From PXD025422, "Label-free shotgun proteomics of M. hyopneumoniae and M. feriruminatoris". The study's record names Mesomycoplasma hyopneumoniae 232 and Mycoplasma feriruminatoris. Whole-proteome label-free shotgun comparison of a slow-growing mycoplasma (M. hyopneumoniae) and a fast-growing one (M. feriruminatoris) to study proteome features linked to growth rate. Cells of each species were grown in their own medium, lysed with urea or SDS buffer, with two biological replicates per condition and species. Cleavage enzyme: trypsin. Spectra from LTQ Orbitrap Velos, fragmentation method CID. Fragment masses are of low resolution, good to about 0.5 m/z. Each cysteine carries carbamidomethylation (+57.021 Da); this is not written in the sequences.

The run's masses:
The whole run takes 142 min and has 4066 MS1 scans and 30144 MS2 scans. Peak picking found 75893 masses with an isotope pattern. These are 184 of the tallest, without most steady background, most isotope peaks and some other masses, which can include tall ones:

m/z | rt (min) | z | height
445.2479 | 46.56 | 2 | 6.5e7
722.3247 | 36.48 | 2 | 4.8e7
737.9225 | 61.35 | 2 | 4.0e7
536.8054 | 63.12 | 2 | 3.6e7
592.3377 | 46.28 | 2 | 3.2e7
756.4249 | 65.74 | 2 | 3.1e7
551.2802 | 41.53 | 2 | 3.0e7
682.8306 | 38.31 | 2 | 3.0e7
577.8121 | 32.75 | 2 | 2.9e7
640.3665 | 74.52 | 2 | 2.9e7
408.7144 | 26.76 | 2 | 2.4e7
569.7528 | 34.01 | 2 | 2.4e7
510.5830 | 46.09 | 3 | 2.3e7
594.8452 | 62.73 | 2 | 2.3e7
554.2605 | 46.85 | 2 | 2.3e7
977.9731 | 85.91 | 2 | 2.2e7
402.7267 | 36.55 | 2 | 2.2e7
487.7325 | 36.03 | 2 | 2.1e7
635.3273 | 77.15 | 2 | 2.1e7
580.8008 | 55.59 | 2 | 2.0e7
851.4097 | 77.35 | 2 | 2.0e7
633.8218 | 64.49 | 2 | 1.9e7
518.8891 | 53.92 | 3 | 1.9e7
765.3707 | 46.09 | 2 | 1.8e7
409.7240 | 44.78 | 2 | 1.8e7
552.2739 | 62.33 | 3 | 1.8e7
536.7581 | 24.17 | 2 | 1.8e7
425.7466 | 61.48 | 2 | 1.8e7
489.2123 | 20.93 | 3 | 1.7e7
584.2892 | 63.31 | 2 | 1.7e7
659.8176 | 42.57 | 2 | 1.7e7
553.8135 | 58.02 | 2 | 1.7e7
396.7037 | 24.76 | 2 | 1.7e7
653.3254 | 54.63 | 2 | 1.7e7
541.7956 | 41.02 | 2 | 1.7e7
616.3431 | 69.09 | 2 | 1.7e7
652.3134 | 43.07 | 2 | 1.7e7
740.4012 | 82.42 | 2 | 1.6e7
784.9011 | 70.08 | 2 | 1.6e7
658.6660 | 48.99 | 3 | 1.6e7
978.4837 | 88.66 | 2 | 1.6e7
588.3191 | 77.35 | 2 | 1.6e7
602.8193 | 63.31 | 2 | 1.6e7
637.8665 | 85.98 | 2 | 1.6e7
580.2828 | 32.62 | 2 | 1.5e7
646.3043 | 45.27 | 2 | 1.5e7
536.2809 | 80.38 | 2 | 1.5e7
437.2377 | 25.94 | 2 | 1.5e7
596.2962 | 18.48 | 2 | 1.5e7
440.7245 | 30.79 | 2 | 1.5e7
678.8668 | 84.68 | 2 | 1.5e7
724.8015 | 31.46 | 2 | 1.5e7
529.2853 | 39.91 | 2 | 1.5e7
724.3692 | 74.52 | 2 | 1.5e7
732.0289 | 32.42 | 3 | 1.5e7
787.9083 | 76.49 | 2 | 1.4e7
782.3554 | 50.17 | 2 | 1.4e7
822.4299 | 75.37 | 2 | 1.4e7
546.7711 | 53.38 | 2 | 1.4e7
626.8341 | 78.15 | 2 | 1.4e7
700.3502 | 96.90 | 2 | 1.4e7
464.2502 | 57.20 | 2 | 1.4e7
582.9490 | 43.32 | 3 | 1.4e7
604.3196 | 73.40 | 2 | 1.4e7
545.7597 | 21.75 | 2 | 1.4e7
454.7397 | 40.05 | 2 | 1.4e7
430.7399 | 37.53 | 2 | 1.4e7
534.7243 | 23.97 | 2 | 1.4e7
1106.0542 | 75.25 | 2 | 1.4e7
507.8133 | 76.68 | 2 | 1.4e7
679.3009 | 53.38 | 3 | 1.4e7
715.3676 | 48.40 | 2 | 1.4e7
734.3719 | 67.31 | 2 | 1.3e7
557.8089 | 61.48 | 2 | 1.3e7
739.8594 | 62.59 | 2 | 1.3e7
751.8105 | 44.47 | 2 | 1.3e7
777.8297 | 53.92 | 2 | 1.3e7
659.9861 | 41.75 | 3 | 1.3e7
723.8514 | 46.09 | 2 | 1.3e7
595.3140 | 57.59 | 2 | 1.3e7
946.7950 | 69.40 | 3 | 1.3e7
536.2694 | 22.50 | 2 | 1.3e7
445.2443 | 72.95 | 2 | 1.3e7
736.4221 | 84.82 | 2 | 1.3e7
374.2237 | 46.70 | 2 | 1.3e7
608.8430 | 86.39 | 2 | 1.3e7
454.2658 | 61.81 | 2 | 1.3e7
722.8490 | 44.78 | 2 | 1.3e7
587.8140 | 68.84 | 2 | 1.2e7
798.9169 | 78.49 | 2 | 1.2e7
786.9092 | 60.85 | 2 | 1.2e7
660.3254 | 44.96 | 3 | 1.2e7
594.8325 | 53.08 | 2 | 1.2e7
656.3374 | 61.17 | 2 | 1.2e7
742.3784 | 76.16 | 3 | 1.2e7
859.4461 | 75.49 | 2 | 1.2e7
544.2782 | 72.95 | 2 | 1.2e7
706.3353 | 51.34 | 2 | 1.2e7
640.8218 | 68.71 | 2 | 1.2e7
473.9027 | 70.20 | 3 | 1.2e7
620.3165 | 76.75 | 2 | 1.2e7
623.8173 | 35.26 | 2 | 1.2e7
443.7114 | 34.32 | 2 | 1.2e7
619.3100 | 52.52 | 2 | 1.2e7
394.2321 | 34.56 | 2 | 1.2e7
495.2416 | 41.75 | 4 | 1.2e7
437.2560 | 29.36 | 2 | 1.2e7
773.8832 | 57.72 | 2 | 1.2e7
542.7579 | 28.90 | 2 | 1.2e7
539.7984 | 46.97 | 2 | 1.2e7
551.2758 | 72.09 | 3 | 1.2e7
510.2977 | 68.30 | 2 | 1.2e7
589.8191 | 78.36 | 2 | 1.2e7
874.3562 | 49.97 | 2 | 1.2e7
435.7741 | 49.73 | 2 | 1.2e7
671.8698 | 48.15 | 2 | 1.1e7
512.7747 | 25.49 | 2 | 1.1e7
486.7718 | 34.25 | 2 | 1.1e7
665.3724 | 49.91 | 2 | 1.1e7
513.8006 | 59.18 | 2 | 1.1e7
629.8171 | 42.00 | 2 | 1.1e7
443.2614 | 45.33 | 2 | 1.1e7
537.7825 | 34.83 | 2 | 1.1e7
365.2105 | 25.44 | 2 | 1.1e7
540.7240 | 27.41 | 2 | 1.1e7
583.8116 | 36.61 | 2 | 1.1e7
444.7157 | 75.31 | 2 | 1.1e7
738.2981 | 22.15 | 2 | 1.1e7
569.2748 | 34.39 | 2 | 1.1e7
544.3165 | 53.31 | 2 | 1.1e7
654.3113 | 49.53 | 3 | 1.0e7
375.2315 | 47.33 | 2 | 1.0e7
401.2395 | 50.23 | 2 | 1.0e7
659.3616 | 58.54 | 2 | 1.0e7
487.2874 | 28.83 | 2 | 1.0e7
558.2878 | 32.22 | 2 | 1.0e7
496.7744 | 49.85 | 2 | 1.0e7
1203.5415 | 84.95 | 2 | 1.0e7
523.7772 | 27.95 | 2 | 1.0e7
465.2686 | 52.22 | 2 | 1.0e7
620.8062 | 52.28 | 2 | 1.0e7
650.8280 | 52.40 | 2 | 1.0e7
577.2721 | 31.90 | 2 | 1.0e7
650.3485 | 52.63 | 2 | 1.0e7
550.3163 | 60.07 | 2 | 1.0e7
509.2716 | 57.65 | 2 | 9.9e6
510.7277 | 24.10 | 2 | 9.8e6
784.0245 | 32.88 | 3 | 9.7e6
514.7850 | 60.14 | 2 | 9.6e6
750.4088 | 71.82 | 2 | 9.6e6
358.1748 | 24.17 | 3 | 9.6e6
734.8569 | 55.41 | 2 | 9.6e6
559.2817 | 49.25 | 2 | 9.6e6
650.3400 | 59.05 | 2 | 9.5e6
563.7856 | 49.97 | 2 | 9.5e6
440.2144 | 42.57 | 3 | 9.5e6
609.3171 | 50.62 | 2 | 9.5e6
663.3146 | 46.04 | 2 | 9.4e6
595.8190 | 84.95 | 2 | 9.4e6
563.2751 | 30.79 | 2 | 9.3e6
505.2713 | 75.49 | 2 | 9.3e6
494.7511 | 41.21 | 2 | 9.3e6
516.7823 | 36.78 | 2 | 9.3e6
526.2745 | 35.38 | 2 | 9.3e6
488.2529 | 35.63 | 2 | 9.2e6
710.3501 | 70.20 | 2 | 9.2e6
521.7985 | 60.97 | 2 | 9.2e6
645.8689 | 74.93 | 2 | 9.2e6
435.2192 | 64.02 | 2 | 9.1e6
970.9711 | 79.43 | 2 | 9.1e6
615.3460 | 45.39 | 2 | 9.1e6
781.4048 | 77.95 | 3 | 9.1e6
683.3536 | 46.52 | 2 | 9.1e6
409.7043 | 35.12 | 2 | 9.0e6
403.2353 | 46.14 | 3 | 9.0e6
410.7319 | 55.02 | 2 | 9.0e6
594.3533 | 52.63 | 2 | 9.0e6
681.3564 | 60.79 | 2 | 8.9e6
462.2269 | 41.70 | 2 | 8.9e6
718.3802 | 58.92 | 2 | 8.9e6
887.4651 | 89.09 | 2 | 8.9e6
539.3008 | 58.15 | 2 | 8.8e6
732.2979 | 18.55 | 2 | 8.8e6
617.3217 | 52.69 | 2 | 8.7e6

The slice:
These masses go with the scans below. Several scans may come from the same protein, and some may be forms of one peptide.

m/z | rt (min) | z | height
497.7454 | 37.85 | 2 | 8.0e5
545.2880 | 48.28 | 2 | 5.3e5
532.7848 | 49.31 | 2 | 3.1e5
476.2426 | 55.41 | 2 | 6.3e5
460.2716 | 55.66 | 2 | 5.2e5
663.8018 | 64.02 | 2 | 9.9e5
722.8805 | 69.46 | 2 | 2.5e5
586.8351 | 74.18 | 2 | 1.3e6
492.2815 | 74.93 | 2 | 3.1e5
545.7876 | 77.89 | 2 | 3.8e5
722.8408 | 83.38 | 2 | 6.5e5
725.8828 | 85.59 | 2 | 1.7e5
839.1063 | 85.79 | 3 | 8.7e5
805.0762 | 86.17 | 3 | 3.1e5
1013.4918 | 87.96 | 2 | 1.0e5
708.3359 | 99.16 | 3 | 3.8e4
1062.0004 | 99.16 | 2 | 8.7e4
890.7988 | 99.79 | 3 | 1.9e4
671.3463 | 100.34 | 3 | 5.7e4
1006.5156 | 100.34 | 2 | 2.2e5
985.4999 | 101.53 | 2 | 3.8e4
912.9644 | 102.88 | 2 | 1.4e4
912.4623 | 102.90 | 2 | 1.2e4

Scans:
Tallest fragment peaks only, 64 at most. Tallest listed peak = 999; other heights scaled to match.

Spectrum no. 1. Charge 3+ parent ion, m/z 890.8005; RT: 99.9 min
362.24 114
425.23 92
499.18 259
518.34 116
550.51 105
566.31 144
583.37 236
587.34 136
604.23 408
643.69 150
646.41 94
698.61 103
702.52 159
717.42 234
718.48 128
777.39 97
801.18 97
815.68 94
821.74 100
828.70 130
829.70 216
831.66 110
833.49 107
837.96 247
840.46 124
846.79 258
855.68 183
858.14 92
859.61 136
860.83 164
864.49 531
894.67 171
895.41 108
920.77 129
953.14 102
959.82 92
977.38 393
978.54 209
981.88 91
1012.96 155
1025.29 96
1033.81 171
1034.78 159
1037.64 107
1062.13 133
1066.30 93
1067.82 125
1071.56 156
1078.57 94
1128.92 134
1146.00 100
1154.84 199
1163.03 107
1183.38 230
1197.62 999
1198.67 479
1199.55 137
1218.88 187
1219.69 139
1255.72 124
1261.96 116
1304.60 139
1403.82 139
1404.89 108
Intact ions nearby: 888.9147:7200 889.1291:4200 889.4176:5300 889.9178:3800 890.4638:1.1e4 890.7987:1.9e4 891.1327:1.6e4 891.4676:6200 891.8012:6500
Peak annotations: y4 at 362.24; b5 at 518.34; y6 at 604.23; b6 at 646.41; b13 2+ at 702.52; y7 at 717.42; y7 isotope at 718.48; y8 at 864.49; b17-H2O 2+ at 894.67; y9 at 977.38; y9 isotope at 978.54; y19 2+ at 1012.96; b19 2+ at 1033.81; y10 at 1078.57; b21 2+ at 1154.84; b22 2+ at 1183.38; b23 2+ at 1218.88; b12 at 1304.60; b13 at 1403.82; b13 isotope at 1404.89
Likeliest peptide: SFIGIQNESQSIVSTTIFLNQGASK with an M+1 precursor
Confidence: 90%

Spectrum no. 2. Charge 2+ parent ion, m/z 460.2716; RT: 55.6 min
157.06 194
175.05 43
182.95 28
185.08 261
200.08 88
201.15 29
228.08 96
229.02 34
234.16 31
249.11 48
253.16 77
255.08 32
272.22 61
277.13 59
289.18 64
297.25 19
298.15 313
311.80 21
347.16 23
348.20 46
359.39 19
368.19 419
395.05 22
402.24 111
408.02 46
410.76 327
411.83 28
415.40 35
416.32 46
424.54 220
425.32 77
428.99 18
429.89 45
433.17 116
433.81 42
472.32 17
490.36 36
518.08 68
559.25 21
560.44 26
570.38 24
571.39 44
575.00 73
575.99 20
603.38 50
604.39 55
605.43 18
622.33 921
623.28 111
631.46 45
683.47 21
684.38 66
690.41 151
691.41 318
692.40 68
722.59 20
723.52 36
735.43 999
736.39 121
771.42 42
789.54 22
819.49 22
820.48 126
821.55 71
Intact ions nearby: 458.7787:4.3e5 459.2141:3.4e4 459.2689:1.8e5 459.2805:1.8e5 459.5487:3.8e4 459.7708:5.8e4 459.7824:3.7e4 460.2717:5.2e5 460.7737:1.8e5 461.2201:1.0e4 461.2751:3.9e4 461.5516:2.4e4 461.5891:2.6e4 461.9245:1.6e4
Peak annotations: y1-H2O or a2 at 157.06; y1 at 175.05; b2 at 185.08; y2-NH3 at 272.22; y2 at 289.18; b3 at 298.15; y6 2+ at 368.19; y3 at 402.24; a6 at 603.38; y5 at 622.33; y5 isotope at 623.28; b6 at 631.46; y6 at 735.43; y6 isotope at 736.39
Likeliest peptide: AILYGINR
Confidence: 90%

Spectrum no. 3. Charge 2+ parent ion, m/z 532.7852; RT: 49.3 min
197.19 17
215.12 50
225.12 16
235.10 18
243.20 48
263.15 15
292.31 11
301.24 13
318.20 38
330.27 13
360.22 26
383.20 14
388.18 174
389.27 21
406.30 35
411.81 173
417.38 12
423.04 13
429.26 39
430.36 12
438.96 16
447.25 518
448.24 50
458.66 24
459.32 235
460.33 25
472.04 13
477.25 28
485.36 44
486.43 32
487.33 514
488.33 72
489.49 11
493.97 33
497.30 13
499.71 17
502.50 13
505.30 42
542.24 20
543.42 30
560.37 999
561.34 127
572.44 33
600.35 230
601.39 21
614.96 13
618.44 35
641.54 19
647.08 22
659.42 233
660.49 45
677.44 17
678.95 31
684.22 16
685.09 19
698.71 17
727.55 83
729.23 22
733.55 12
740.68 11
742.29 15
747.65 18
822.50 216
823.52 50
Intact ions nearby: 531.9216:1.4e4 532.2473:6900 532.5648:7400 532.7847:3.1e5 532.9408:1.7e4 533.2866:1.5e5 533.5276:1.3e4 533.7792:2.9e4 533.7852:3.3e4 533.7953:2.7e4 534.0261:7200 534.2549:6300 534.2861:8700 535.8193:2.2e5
Peak annotations: b2 at 243.20; y3 at 318.20; b3-H2O at 388.18; b3 at 406.30; y7 2+ at 411.81; y4-H2O at 429.26; y4-H2O isotope at 430.36; y4 at 447.25; y4 isotope at 448.24; y8-H2O 2+ at 459.32; b4-H2O at 487.33; b4-H2O isotope at 488.33; b4 at 505.30; y5-NH3 at 543.42; y5 at 560.37; y5 isotope at 561.34; b5-H2O at 600.35; b5-H2O isotope at 601.39; b5 at 618.44; y6 at 659.42; y6 isotope at 660.49; y7 at 822.50; y7 isotope at 823.52
Likeliest peptide: EIYVIENGK
Confidence: 99%

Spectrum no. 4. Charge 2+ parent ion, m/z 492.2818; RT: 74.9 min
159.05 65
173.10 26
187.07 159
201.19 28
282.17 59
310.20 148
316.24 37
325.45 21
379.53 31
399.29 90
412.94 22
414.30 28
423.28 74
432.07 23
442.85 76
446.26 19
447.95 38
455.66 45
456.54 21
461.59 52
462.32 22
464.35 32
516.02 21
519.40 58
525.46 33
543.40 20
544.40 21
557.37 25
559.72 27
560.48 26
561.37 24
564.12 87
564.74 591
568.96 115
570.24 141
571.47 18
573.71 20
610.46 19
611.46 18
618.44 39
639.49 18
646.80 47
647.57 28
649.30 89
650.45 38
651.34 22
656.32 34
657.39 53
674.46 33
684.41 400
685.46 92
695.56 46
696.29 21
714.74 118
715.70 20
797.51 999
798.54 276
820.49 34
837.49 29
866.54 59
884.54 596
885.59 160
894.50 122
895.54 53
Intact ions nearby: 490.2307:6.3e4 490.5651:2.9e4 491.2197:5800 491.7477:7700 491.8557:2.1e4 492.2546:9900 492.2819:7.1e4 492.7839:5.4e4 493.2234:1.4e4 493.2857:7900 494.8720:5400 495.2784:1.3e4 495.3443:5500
Peak annotations: a2 at 159.05; b2 at 187.07; b3-H2O at 282.17; y2 at 310.20; y6 2+ at 399.29; b4 at 414.30; y3 at 423.28; b5-H2O at 543.40; b5 at 561.37; y4 at 570.24; b6-H2O at 656.32; b6-NH3 at 657.39; b6 at 674.46; y5 at 684.41; y5 isotope at 685.46; y6 at 797.51; y6 isotope at 798.54; b7-NH3 at 820.49; b7 at 837.49; y7-H2O at 866.54; y7 at 884.54; y7 isotope at 885.59
Likeliest peptide: VSLNFIYK
Confidence: 99%

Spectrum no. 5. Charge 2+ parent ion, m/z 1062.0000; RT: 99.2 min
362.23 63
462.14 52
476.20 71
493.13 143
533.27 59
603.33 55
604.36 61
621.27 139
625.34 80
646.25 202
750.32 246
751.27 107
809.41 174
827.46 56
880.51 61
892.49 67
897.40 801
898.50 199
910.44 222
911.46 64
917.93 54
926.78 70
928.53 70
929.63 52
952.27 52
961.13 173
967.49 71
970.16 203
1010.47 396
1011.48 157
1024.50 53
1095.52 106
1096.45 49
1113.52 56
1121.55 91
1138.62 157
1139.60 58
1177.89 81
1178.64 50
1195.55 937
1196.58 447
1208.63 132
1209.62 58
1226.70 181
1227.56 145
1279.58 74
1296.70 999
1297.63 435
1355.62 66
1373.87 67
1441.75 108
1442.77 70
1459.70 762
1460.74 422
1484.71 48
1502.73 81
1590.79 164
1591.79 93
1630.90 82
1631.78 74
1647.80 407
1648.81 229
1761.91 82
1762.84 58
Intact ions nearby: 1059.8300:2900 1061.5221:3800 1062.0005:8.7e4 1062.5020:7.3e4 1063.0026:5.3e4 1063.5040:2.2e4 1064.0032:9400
Peak annotations: y3 at 362.23; y4 at 493.13; b6 at 533.27; y5-H2O at 603.33; y5-NH3 at 604.36; y5 at 621.27; b7-H2O at 646.25; y6 at 750.32; y6 isotope at 751.27; b8-H2O at 809.41; b8 at 827.46; y7-NH3 at 880.51; y7 at 897.40; y7 isotope at 898.50; b9-H2O at 910.44; b9-H2O isotope at 911.46; b9 at 928.53; b9 isotope at 929.63; y17-H2O 2+ at 961.13; b10-H2O at 967.49; y17 2+ at 970.16; y8 at 1010.47; y8 isotope at 1011.48; b11-H2O at 1095.52; b11 at 1113.52; y9-NH3 at 1121.55; y9 at 1138.62; y9 isotope at 1139.60; y10-NH3 at 1178.64; y10 at 1195.55; y10 isotope at 1196.58; b12-H2O at 1208.63; b12 at 1226.70; b12 isotope at 1227.56; y11-NH3 at 1279.58; y11 at 1296.70; y11 isotope at 1297.63; b13-H2O at 1355.62; y12-H2O at 1441.75; y12-H2O isotope at 1442.77; y12 at 1459.70; y12 isotope at 1460.74; b14-H2O at 1484.71; b14 at 1502.73; y13 at 1590.79; y13 isotope at 1591.79; b15 at 1630.90; b15 isotope at 1631.78; y14 at 1647.80; y14 isotope at 1648.81; b16 at 1761.91; b16 isotope at 1762.84
Likeliest peptide: LASGFGMYTGQIFEQMTNK
Confidence: 99%

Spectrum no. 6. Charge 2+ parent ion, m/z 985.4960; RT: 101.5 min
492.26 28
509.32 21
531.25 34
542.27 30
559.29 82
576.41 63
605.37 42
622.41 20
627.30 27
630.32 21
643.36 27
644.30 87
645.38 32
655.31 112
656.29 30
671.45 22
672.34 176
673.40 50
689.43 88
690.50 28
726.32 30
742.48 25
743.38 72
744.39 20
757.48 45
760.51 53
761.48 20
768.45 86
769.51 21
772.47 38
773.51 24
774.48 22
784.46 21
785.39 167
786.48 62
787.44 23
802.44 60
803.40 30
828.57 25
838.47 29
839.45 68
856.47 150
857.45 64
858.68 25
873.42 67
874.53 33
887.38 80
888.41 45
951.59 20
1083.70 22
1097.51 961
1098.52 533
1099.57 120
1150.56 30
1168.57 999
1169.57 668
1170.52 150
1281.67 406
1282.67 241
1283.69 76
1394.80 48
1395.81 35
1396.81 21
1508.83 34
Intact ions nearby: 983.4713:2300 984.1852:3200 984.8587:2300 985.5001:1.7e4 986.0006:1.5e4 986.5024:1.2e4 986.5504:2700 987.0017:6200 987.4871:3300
Peak annotations: b5-NH3 at 559.29; y5 at 643.36; b6-H2O at 671.45; b6-NH3 at 672.34; b6-NH3 isotope at 673.40; b6 at 689.43; b6 isotope at 690.50; y6 at 772.47; y6 isotope at 773.51; b7-H2O at 784.46; b7-NH3 at 785.39; b7-NH3 isotope at 786.48; b7 at 802.44; b7 isotope at 803.40; b8-NH3 at 856.47; b8-NH3 isotope at 857.45; b8 at 873.42; b8 isotope at 874.53; y7 at 887.38; y7 isotope at 888.41; b10 at 1083.70; y9 at 1097.51; y9 isotope at 1098.52; y10-H2O at 1150.56; y10 at 1168.57; y10 isotope at 1169.57; y11 at 1281.67; y11 isotope at 1282.67; y12 at 1394.80; y12 isotope at 1395.81; y13 at 1508.83
Likeliest peptide: IAYNNLIAPIDESDFFK
Confidence: 99%

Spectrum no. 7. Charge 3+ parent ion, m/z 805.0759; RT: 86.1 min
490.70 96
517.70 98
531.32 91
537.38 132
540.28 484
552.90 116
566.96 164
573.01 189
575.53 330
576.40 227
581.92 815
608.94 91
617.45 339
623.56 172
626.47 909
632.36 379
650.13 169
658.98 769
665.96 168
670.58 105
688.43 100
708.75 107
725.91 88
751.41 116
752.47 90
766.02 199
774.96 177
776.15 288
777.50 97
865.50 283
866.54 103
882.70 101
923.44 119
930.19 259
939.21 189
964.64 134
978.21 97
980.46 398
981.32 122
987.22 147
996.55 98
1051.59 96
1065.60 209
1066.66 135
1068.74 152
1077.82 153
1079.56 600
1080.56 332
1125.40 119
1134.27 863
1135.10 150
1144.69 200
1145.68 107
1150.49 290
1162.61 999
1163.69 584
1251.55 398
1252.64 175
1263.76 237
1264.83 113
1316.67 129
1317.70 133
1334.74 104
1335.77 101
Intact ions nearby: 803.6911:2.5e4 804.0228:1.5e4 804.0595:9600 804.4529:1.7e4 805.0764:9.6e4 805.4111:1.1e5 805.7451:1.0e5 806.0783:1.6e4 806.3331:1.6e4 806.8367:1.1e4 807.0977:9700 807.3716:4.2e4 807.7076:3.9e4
Peak annotations: b8 2+ at 490.70; y4 at 537.38; b9 2+ at 540.28; b10-H2O 2+ at 566.96; b10 2+ at 575.53; y10 2+ at 581.92; b11-H2O 2+ at 617.45; b11 2+ at 626.47; y11 2+ or y5-H2O at 632.36; b12-H2O 2+ at 665.96; y6 at 751.41; b14-H2O 2+ at 766.02; b14 2+ at 774.96; y7 at 865.50; y7 isotope at 866.54; b16 2+ at 882.70; b7 at 923.44; b17 2+ at 939.21; y8 at 964.64; b8 at 980.46; b8 isotope at 981.32; y9 at 1065.60; y9 isotope at 1066.66; b19 2+ at 1077.82; b9 at 1079.56; b9 isotope at 1080.56; b20 2+ at 1134.27; b10 at 1150.49; y10 at 1162.61; y10 isotope at 1163.69; b11 at 1251.55; b11 isotope at 1252.64; y11 at 1263.76; y11 isotope at 1264.83; y12-NH3 at 1317.70; y12 at 1334.74; y12 isotope at 1335.77
Likeliest peptide: NRQDFDFGVATPTVNTLNYIK
Confidence: 99%

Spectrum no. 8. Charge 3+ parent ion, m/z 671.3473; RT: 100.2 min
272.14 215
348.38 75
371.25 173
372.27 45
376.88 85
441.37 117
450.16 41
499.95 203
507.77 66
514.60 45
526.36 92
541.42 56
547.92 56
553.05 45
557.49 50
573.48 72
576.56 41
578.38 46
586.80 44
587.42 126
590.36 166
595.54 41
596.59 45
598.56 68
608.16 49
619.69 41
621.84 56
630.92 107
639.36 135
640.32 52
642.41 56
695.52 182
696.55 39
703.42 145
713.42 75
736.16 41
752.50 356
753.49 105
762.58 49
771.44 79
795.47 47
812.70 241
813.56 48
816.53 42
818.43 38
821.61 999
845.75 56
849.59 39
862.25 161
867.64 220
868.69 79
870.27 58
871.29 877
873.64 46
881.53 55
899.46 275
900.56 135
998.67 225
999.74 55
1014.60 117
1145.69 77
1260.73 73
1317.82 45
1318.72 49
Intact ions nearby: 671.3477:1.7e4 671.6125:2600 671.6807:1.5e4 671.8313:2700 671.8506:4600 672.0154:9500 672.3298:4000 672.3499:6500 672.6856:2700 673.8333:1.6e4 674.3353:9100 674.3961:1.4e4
Peak annotations: y2 at 272.14; y6 2+ at 348.38; y3 at 371.25; y3 isotope at 372.27; y7 2+ at 376.88; b9 2+ at 499.95; y9 2+ at 507.77; y10 2+ at 557.49; b10 2+ at 573.48; b5 at 587.42; y5 at 598.56; b11 2+ at 630.92; y6 at 695.52; y6 isotope at 696.55; y13 2+ at 713.42; y7 at 752.50; y7 isotope at 753.49; b7 at 771.44; b15-H2O 2+ at 812.70; b15 2+ at 821.61; y8-H2O at 849.59; b16-H2O 2+ at 862.25; y8 at 867.64; y8 isotope at 868.69; b16 2+ at 871.29; b8-H2O at 881.53; b8 at 899.46; b8 isotope at 900.56; b9 at 998.67; b9 isotope at 999.74; y9 at 1014.60; b10 at 1145.69; b11 at 1260.73; b12 at 1317.82
Likeliest peptide: NPFLDPSQVFDGPNLVPR
Confidence: 99%

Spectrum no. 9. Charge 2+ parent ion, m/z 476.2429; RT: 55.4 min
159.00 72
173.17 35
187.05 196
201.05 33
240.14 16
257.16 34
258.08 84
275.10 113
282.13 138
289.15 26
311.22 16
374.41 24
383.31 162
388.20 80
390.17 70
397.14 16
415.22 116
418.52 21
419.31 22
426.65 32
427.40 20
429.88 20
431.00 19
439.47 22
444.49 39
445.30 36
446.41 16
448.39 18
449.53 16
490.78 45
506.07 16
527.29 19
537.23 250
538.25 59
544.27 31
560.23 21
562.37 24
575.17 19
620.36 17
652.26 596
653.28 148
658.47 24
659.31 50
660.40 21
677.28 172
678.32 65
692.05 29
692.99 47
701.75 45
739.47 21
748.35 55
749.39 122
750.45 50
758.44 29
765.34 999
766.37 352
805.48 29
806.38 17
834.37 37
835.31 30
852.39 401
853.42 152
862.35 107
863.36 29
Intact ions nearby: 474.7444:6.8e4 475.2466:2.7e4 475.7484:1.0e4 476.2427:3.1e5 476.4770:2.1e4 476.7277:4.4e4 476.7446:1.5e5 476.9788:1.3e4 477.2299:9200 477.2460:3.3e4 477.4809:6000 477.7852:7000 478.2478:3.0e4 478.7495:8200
Peak annotations: a2 at 159.00; b2 at 187.05; y2-H2O at 257.16; y2-NH3 at 258.08; y2 at 275.10; b3-H2O at 282.13; y6 2+ at 383.31; y3 at 390.17; b4-H2O at 397.14; b4 at 415.22; y7 2+ at 426.65; y4 at 537.23; y4 isotope at 538.25; b5-H2O at 544.27; b5 at 562.37; y5 at 652.26; y5 isotope at 653.28; b6-H2O at 659.31; b6-H2O isotope at 660.40; b6 at 677.28; b6 isotope at 678.32; y6-NH3 at 748.35; y6 at 765.34; y6 isotope at 766.37; b7 at 805.48; b7 isotope at 806.38; y7-H2O at 834.37; y7 at 852.39; y7 isotope at 853.42
Likeliest peptide: VSLDFDQK
Confidence: 99%

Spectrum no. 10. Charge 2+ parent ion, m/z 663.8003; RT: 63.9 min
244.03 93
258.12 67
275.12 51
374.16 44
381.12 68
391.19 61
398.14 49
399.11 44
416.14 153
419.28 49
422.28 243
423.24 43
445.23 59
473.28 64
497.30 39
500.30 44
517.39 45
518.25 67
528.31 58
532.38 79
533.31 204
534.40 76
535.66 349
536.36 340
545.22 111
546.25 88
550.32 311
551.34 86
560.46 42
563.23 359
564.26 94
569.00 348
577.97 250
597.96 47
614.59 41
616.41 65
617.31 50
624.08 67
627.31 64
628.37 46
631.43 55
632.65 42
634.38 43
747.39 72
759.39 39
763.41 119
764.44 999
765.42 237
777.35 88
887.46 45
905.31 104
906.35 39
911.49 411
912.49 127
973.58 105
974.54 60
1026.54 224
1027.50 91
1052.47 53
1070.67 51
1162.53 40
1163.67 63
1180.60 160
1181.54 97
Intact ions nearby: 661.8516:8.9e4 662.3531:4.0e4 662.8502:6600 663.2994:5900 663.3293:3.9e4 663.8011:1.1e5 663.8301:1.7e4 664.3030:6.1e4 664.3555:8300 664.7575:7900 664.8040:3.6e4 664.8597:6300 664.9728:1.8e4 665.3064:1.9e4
Peak annotations: y2-NH3 at 258.12; y2 at 275.12; b4-H2O at 398.14; b4 at 416.14; y3 at 422.28; y3 isotope at 423.24; y4-H2O at 532.38; y4-NH3 at 533.31; y4-NH3 isotope at 534.40; b5-H2O at 545.22; y4 at 550.32; y4 isotope at 551.34; b5 at 563.23; b5 isotope at 564.26; y9-H2O 2+ at 569.00; y9 2+ at 577.97; a6 at 634.38; y6-NH3 at 747.39; b7-H2O at 759.39; y6 at 764.44; y6 isotope at 765.42; b7 at 777.35; b8-H2O at 887.46; b8 at 905.31; b8 isotope at 906.35; y7 at 911.49; y7 isotope at 912.49; y8 at 1026.54; y8 isotope at 1027.50; b9 at 1052.47; b10-H2O at 1162.53; b10 at 1180.60; b10 isotope at 1181.54
Likeliest peptide: GDQDFVDQFQK
Confidence: 99%

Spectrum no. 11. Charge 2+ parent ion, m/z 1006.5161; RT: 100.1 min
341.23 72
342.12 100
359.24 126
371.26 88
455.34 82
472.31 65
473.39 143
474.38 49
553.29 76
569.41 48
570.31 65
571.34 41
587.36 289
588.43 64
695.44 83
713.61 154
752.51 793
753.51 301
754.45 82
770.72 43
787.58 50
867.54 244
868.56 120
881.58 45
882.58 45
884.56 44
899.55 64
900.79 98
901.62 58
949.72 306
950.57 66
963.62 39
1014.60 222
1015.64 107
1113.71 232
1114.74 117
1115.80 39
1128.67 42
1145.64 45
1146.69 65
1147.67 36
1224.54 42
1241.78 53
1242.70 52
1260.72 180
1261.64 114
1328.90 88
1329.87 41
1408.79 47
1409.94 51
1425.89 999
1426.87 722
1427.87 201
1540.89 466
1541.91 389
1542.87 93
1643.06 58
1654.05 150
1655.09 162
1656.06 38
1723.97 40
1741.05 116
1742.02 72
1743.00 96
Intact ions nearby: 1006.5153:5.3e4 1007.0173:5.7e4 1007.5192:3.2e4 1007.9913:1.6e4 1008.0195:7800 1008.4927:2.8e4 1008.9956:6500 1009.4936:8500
Same neutral mass as scan 8, at another charge and at about the same time. Recurring here: scan 8's b10, b11, y3, y6, y7, y8, y9 and y13 2+.
Peak annotations: b3-H2O at 341.23; b3-NH3 at 342.12; b3 at 359.24; y3 at 371.26; b4-NH3 at 455.34; b4 at 472.31; b5-H2O at 569.41; b5-NH3 at 570.31; b5 at 587.36; b5 isotope at 588.43; y6 at 695.44; y13 2+ at 713.61; y7 at 752.51; y7 isotope at 753.51; y8 at 867.54; y8 isotope at 868.56; b8-H2O at 881.58; b8-NH3 at 882.58; b8 at 899.55; y17 2+ at 949.72; y9 at 1014.60; y9 isotope at 1015.64; y10 at 1113.71; y10 isotope at 1114.74; b10-NH3 at 1128.67; b10 at 1145.64; y11 at 1241.78; b11 at 1260.72; b11 isotope at 1261.64; y12 at 1328.90; y12 isotope at 1329.87; y13-NH3 at 1408.79; y13-NH3 isotope at 1409.94; y13 at 1425.89; y13 isotope at 1426.87; y14 at 1540.89; y14 isotope at 1541.91; y15 at 1654.05; y15 isotope at 1655.09; b16-NH3 at 1723.97; b16 at 1741.05; b16 isotope at 1742.02
Likeliest peptide: NPFLDPSQVFDGPNLVPR
Confidence: 99%

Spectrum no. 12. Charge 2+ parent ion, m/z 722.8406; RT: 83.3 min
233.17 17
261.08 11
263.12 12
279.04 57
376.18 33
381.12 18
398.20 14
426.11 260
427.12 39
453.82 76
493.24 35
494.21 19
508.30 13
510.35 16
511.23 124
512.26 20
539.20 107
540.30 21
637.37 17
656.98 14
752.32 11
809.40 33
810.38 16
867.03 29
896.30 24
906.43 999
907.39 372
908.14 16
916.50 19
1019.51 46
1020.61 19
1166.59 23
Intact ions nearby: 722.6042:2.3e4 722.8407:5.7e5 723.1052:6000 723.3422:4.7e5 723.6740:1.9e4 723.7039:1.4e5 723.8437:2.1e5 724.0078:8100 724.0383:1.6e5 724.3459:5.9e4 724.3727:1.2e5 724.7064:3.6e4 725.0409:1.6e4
Peak annotations: b2-H2O at 261.08; b2 at 279.04; a3 at 398.20; b3 at 426.11; b3 isotope at 427.12; y8 2+ at 453.82; y4 at 508.30; a4 at 511.23; b4 at 539.20; b4 isotope at 540.30; y5 at 637.37; y7 at 809.40; y7 isotope at 810.38; y8 at 906.43; y8 isotope at 907.39; y9 at 1019.51; y9 isotope at 1020.61; y10 at 1166.59
Likeliest peptide: YDFLPGDEYGLR
Confidence: 99%

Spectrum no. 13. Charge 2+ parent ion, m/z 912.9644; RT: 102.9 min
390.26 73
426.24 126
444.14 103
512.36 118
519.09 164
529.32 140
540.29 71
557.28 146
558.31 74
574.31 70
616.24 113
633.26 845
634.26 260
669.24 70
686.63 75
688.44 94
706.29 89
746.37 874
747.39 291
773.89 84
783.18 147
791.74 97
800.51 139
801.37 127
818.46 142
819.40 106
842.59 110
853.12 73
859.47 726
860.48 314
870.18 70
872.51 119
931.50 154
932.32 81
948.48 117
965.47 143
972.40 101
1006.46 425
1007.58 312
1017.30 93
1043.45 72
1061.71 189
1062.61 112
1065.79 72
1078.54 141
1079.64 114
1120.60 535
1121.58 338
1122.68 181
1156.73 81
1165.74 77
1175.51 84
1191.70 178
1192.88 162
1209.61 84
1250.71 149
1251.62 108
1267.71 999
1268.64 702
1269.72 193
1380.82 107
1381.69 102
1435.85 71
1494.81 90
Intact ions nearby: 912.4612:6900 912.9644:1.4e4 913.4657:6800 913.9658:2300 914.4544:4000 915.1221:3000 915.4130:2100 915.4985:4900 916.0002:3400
Peak annotations: y3 at 390.26; b4-H2O at 426.24; b4 at 444.14; y4 at 519.09; a5 at 529.32; b5-NH3 at 540.29; b5 at 557.28; y5-NH3 at 616.24; y5 at 633.26; y5 isotope at 634.26; y6 at 746.37; y6 isotope at 747.39; b7 at 818.46; y7 at 859.47; y7 isotope at 860.48; b8-NH3 at 948.48; b8 at 965.47; y8 at 1006.46; y8 isotope at 1007.58; b9 at 1078.54; b9 isotope at 1079.64; y9 at 1120.60; y9 isotope at 1121.58; b10 at 1191.70; b10 isotope at 1192.88; y10 at 1267.71; y10 isotope at 1268.64; y11 at 1380.82; y11 isotope at 1381.69; y12 at 1494.81
Likeliest peptide: IESNIFNFIINENEK with an M+1 precursor
Confidence: 99%

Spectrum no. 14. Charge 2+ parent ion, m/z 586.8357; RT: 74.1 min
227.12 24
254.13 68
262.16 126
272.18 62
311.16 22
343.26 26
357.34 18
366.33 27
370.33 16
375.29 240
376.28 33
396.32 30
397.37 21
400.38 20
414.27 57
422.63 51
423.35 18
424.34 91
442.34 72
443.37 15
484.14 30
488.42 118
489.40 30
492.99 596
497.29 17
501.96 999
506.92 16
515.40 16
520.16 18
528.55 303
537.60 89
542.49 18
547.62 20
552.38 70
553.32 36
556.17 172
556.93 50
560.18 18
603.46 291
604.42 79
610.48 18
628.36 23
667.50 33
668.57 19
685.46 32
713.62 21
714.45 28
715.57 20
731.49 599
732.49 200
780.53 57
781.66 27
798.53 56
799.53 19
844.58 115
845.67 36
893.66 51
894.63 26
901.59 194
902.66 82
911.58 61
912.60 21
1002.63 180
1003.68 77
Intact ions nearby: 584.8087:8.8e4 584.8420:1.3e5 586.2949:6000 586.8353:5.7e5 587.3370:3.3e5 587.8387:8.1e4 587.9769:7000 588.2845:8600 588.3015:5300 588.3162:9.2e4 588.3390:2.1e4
Peak annotations: b3-H2O at 254.13; y2 at 262.16; b3 at 272.18; b4-H2O at 311.16; y6 2+ at 366.33; y3 at 375.29; y3 isotope at 376.28; b5-H2O at 424.34; b5 at 442.34; b5 isotope at 443.37; y4 at 488.42; y4 isotope at 489.40; y9-H2O 2+ at 492.99; y9 2+ at 501.96; y10-H2O 2+ at 528.55; y10 2+ at 537.60; b6-H2O at 552.38; y5 at 603.46; y5 isotope at 604.42; b7-H2O at 667.50; b7 at 685.46; y6-NH3 at 714.45; y6 at 731.49; y6 isotope at 732.49; b8-H2O at 780.53; b8-H2O isotope at 781.66; b8 at 798.53; b8 isotope at 799.53; y7 at 844.58; y7 isotope at 845.67; b9-H2O at 893.66; y8 at 901.59; y8 isotope at 902.66; b9 at 911.58; b9 isotope at 912.60; y9 at 1002.63; y9 isotope at 1003.68
Likeliest peptide: VATGLQDILSR
Confidence: 99%

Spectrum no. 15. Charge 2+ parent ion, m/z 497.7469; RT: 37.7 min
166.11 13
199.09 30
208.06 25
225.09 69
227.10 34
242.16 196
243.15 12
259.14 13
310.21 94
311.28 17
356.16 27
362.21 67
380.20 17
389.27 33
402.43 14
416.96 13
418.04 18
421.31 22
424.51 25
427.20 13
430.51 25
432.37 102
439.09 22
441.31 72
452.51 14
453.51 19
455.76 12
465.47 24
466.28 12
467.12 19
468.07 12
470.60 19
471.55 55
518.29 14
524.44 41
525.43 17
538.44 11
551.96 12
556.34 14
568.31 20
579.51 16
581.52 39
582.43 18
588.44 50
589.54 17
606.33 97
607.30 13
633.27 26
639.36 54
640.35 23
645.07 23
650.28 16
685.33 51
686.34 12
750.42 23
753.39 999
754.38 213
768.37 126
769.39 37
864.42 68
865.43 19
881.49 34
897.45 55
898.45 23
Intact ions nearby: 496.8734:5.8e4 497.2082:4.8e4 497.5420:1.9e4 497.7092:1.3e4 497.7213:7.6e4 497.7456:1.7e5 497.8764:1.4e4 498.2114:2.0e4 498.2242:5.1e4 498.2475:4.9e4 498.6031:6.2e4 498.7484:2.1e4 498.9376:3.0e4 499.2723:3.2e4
Peak annotations: b2-NH3 at 225.09; b2 at 242.16; y4 at 362.21; b3 at 389.27; y8-H2O 2+ at 432.37; y8 2+ at 441.31; y6 at 606.33; y6 isotope at 607.30; b5 at 633.27; y7 at 753.39; y7 isotope at 754.38; y8-NH3 at 864.42; y8-NH3 isotope at 865.43; y8 at 881.49
Likeliest peptide: IQFEDSGAK
Confidence: 95%

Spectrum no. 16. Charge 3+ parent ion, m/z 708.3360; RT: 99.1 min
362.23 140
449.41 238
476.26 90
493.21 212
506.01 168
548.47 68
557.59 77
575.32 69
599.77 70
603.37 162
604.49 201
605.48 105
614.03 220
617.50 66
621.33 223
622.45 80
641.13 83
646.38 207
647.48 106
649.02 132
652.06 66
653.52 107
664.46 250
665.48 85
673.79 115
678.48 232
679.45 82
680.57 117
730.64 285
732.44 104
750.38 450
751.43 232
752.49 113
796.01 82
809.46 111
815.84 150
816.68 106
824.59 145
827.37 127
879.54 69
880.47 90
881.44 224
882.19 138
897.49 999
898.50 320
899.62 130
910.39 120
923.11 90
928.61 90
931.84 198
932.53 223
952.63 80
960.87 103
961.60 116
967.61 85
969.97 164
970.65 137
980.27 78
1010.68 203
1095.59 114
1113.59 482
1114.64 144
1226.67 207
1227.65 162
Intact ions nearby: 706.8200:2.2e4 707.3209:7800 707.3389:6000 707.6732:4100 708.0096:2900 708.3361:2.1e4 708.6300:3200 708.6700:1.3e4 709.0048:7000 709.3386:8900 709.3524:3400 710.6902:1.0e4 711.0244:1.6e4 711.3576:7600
The same neutral mass as scan 5, at another charge and at about the same time. The peaks in common include that scan's b11, b12, y3, y5, y6, y7, y8 and y17 2+.
Peak annotations: y3 at 362.23; y7 2+ at 449.41; b5 or y4-NH3 at 476.26; b10 2+ or y4 at 493.21; y8 2+ at 506.01; b11-H2O 2+ at 548.47; b11 2+ at 557.59; y5-H2O at 603.37; b12 2+ at 614.03; y5 at 621.33; y5 isotope at 622.45; b7-H2O at 646.38; b7-H2O isotope at 647.48; y11 2+ at 649.02; b7 at 664.46; b7 isotope at 665.48; b13-H2O 2+ at 678.48; y12 2+ at 730.64; y6-H2O at 732.44; y6 at 750.38; y6 isotope at 751.43; y13 2+ at 796.01; b8-H2O at 809.46; y14 2+ at 824.59; b8 at 827.37; y7-H2O at 879.54; y7-NH3 at 880.47; b16 2+ at 881.44; y7 at 897.49; y7 isotope at 898.50; b17-H2O 2+ at 923.11; b9 at 928.61; y17 2+ at 969.97; b18-H2O 2+ at 980.27; y8 at 1010.68; b11-H2O at 1095.59; b11 at 1113.59; b11 isotope at 1114.64; b12 at 1226.67; b12 isotope at 1227.65
Likeliest peptide: LASGFGMYTGQIFEQMTNK
Confidence: 99%

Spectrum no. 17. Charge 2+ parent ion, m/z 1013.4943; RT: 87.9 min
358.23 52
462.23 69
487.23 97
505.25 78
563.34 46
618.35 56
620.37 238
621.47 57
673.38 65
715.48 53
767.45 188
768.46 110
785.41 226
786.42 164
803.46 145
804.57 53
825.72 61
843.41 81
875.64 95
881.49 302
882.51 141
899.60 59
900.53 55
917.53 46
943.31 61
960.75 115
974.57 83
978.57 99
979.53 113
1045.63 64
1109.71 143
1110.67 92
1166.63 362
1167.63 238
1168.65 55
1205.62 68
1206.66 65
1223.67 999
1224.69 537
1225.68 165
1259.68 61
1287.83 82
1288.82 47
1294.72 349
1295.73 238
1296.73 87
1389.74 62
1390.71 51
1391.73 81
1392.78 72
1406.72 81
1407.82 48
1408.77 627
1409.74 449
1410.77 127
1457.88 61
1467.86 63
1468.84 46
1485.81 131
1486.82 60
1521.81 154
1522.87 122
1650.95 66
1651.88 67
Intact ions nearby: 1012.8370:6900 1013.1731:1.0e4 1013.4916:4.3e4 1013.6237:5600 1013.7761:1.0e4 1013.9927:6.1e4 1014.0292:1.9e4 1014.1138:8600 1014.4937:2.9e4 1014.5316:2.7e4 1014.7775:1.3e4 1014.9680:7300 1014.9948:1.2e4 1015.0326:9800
Peak annotations: b3-H2O at 358.23; y4 at 462.23; b4-H2O at 487.23; b4 at 505.25; y5 at 563.34; b5 at 618.35; y6 at 620.37; y6 isotope at 621.47; b6-NH3 at 715.48; y7 at 767.45; y7 isotope at 768.46; b7-H2O at 785.41; b7 at 803.46; b7 isotope at 804.57; b8-NH3 at 843.41; y17 2+ at 875.64; y8 at 881.49; y8 isotope at 882.51; b9-H2O at 899.60; b9 at 917.53; y9-H2O at 978.57; y9-NH3 at 979.53; y10 at 1109.71; y10 isotope at 1110.67; y11 at 1166.63; y11 isotope at 1167.63; y12-H2O at 1205.62; y12 at 1223.67; y12 isotope at 1224.69; b12 at 1259.68; y13 at 1294.72; y13 isotope at 1295.73; b13-NH3 at 1389.74; y14-NH3 at 1391.73; y14-NH3 isotope at 1392.78; b13 at 1406.72; b13 isotope at 1407.82; y14 at 1408.77; y14 isotope at 1409.74; y15 at 1521.81; y15 isotope at 1522.87; y16 at 1650.95
Likeliest peptide: EFVEINAGGIDNFGTDLSK
Confidence: 99%

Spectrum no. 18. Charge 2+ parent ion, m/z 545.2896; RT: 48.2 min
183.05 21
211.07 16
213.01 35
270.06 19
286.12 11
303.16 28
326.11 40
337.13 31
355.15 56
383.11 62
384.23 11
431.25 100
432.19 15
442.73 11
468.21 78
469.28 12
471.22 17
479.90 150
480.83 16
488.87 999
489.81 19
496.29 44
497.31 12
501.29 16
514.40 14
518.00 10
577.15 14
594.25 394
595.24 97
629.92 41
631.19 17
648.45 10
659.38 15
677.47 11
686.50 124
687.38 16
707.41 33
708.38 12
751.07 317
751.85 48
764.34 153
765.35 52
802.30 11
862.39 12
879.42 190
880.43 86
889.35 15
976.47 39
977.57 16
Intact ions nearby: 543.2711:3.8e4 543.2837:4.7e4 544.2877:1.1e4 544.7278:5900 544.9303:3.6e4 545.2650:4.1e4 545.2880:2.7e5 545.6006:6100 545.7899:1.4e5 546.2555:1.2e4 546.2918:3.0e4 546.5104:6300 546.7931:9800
Peak annotations: a2 at 183.05; y2 at 303.16; b3 at 326.11; a4 at 355.15; b4 at 383.11; b4 isotope at 384.23; y3 at 431.25; y3 isotope at 432.19; a5 at 468.21; y8-H2O 2+ at 479.90; y8 2+ at 488.87; b5 at 496.29; b5 isotope at 497.31; y4 at 594.25; y4 isotope at 595.24; y5 at 707.41; y5 isotope at 708.38; y6 at 764.34; y6 isotope at 765.35; y7 at 879.42; y7 isotope at 880.43; y8 at 976.47; y8 isotope at 977.57
Likeliest peptide: LPDGIYQQR
Confidence: 99%

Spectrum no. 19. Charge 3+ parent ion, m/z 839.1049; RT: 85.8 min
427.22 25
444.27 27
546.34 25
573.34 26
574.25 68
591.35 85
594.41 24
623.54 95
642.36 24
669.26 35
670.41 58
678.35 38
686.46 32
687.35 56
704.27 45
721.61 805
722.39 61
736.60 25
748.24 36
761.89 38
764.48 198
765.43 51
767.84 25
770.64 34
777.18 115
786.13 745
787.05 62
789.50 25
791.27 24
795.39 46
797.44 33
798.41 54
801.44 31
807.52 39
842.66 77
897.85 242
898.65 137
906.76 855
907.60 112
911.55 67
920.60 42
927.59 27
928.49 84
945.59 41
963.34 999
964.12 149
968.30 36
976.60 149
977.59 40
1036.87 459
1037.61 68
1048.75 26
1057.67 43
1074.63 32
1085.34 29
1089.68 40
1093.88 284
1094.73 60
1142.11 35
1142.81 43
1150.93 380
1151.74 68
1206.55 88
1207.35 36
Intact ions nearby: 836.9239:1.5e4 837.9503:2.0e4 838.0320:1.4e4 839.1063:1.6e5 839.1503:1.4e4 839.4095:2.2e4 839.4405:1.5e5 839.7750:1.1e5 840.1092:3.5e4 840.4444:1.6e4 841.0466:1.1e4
Compared with scan 18, the neutral mass is about 1425.73 Da heavier. Shared peaks include scan 18's y4, y6 and y8.
Peak annotations: b4-NH3 at 427.22; b4 at 444.27; b5-H2O at 573.34; b5-NH3 at 574.25; b5 at 591.35; y4 at 594.41; y10 2+ at 623.54; b6-NH3 at 687.35; b6 at 704.27; y12 2+ at 721.61; y6 at 764.48; y6 isotope at 765.43; b13 2+ at 770.64; y13-H2O 2+ at 777.18; y13 2+ at 786.13; y14 2+ at 842.66; y15-H2O 2+ at 897.85; y15 2+ at 906.76; b8-NH3 at 928.49; b8 at 945.59; y16 2+ at 963.34; y8 at 976.60; y8 isotope at 977.59; y17 2+ at 1036.87; b9 at 1074.63; y9 at 1089.68; y18 2+ at 1093.88; y19 2+ at 1150.93
Likeliest peptide: NTNNFIQIEPVRLPDGIYQQR
Confidence: 99%

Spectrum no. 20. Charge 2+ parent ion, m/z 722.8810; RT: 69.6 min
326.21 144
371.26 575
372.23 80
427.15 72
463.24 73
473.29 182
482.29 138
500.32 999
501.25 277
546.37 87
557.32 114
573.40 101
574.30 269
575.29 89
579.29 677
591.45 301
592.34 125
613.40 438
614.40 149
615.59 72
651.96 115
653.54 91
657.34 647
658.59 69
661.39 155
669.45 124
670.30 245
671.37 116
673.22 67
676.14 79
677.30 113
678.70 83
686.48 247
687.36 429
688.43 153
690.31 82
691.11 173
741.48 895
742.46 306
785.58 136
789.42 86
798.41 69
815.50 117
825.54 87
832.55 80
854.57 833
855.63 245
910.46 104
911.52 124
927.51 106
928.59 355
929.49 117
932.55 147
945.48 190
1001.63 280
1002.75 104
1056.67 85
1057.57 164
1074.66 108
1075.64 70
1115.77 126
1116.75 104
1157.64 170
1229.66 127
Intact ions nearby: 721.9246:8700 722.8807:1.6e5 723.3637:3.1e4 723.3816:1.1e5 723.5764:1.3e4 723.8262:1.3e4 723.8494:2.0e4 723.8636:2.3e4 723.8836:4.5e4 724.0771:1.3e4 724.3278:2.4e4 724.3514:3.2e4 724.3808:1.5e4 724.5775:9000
Relative to scan 19, the neutral mass is about 1070.55 Da lighter. Shared peaks include that scan's b5, b8 and b9.
Peak annotations: y3 at 371.26; y3 isotope at 372.23; b4-NH3 at 427.15; y4-H2O at 482.29; y4 at 500.32; y4 isotope at 501.25; b5-NH3 at 574.30; b5-NH3 isotope at 575.29; b5 at 591.45; b5 isotope at 592.34; y5 at 613.40; y5 isotope at 614.40; b6-NH3 at 687.36; b6-NH3 isotope at 688.43; y6 at 741.48; y6 isotope at 742.46; b7-NH3 at 815.50; b7 at 832.55; y7 at 854.57; y7 isotope at 855.63; b8-H2O at 927.51; b8 at 945.48; y8 at 1001.63; y8 isotope at 1002.75; b9-NH3 at 1057.57; b9 at 1074.66; b9 isotope at 1075.64; y9 at 1115.77; y9 isotope at 1116.75; y10 at 1229.66
Likeliest peptide: NTNNFIQIEPVR
Confidence: 99%

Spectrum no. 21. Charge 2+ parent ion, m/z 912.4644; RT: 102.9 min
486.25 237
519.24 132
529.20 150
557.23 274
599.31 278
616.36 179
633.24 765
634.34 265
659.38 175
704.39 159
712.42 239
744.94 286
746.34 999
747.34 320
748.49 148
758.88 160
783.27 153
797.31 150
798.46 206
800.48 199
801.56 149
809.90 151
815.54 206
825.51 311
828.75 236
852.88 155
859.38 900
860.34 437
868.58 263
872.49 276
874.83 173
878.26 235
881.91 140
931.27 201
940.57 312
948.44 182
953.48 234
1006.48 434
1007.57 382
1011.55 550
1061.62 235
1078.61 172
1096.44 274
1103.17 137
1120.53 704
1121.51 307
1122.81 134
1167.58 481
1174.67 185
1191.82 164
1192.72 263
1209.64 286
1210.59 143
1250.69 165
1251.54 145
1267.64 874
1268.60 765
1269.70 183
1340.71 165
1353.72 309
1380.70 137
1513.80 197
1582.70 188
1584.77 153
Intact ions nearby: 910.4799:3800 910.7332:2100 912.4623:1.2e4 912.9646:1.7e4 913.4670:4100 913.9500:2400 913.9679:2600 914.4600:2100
Peak annotations: y4 at 519.24; a5 at 529.20; b5 at 557.23; y5 at 633.24; y5 isotope at 634.34; b6 at 704.39; y6 at 746.34; y6 isotope at 747.34; y7 at 859.38; y7 isotope at 860.34; b8-NH3 at 948.44; y8 at 1006.48; b9 at 1078.61; y9 at 1120.53; y9 isotope at 1121.51; b10-NH3 at 1174.67; y10 at 1267.64; y10 isotope at 1268.60; y11 at 1380.70
Likeliest peptide: IESNIFNFIINENEK
Confidence: 99%

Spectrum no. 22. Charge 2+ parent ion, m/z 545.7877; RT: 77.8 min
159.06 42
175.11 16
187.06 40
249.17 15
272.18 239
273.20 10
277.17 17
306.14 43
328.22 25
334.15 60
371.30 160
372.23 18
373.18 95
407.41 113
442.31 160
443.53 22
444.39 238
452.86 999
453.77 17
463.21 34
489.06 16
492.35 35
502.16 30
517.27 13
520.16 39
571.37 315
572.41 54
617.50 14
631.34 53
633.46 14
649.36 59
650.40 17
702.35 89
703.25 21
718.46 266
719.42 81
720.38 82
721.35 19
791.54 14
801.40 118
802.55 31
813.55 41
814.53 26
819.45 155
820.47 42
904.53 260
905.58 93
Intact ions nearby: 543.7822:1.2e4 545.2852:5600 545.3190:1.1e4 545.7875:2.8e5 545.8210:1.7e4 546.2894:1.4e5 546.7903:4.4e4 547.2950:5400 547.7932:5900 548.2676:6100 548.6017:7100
Peak annotations: b2 at 187.06; y2 at 272.18; y3 at 371.30; y3 isotope at 372.23; b3 at 373.18; y4 at 442.31; y7 2+ at 452.86; a4 at 492.35; b4 at 520.16; y5 at 571.37; y5 isotope at 572.41; b5-H2O at 631.34; b5 at 649.36; b5 isotope at 650.40; b6-H2O at 702.35; b6-H2O isotope at 703.25; y6 at 718.46; y6 isotope at 719.42; b6 at 720.38; b6 isotope at 721.35; b7-H2O at 801.40; b7-H2O isotope at 802.55; b7 at 819.45; b7 isotope at 820.47; y7 at 904.53; y7 isotope at 905.58
Likeliest peptide: SVWFEAVPR
Confidence: 99%

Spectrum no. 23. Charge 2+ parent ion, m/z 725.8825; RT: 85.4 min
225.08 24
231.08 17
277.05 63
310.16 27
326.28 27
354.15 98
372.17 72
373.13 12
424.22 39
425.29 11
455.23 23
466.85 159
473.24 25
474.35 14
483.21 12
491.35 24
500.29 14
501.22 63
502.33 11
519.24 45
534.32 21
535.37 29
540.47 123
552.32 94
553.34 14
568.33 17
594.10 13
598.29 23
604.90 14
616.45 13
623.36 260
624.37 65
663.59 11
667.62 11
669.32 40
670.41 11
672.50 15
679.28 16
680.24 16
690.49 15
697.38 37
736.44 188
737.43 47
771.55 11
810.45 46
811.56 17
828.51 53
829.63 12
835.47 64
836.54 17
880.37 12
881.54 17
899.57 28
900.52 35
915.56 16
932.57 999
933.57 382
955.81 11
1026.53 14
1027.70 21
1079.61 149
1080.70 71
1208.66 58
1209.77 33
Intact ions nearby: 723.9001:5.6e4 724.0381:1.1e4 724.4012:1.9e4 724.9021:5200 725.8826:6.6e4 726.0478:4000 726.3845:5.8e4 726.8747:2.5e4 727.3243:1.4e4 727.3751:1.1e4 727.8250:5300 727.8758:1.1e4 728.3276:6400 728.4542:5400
Peak annotations: b2-H2O at 225.08; y2 at 310.16; b3-H2O at 354.15; b3 at 372.17; b3 isotope at 373.13; y3 at 424.22; y3 isotope at 425.29; y8 2+ at 466.85; a4 at 491.35; b4-H2O at 501.22; b4-H2O isotope at 502.33; b4 at 519.24; y4-H2O at 534.32; y4-NH3 at 535.37; y9 2+ at 540.47; y4 at 552.32; y4 isotope at 553.34; b5-H2O at 598.29; y5 at 623.36; y5 isotope at 624.37; b6-H2O at 697.38; y6 at 736.44; y6 isotope at 737.43; b7-H2O at 810.45; b7-H2O isotope at 811.56; b7 at 828.51; b7 isotope at 829.63; y7 at 835.47; y7 isotope at 836.54; b8 at 899.57; y8 at 932.57; y8 isotope at 933.57; b9 at 1027.70; y9 at 1079.61; y9 isotope at 1080.70; y10 at 1208.66; y10 isotope at 1209.77
Likeliest peptide: ELEFPVLAQNYK
Confidence: 99%

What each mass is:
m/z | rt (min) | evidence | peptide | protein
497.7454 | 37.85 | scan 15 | IQFEDSGAK | mhp164
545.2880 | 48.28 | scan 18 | LPDGIYQQR | mhp164
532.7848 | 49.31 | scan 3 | EIYVIENGK | mhp164
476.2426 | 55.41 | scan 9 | VSLDFDQK | mhp164
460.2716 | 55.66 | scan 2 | AILYGINR | mhp164
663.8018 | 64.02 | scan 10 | GDQDFVDQFQK | mhp164
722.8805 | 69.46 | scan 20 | NTNNFIQIEPVR | mhp164
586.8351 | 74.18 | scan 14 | VATGLQDILSR | mhp164
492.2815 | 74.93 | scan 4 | VSLNFIYK | mhp164
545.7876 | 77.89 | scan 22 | SVWFEAVPR | mhp164
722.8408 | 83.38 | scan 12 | YDFLPGDEYGLR | mhp164
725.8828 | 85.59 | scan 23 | ELEFPVLAQNYK | mhp164
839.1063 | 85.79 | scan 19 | NTNNFIQIEPVRLPDGIYQQR | mhp164
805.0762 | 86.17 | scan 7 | NRQDFDFGVATPTVNTLNYIK | mhp164
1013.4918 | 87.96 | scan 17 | EFVEINAGGIDNFGTDLSK | mhp164
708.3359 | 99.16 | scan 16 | LASGFGMYTGQIFEQMTNK | mhp164
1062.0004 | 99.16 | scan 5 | LASGFGMYTGQIFEQMTNK | mhp164
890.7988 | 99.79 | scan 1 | SFIGIQNESQSIVSTTIFLNQGASK with an M+1 precursor | mhp164
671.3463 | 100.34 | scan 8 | NPFLDPSQVFDGPNLVPR | mhp164
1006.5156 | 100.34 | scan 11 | NPFLDPSQVFDGPNLVPR | mhp164
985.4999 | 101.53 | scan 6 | IAYNNLIAPIDESDFFK | ATP-binding cassette domain-containing protein (A0ABD4SWD7)
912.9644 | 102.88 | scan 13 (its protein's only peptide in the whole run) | IESNIFNFIINENEK with an M+1 precursor | mhp312 (rests on one peptide)
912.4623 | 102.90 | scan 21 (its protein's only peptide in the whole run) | IESNIFNFIINENEK | mhp312 (rests on one peptide)

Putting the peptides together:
- Scans 1, 2, 3, 4, 5, 7, 8, 9, 10, 11, 12, 14, 15, 16, 17, 18, 19, 20, 22 and 23: 18 peptides of Solute-binding protein family 5 domain-containing protein (mhp164, Q601N8, Mesomycoplasma hyopneumoniae). These scans cover residues 31-51, 138-162, 238-245, 253-282, 304-312, 321-359, 380-398, 513-520, 572-583, 589-597, 624-631 and 638-669 of its 892 residues.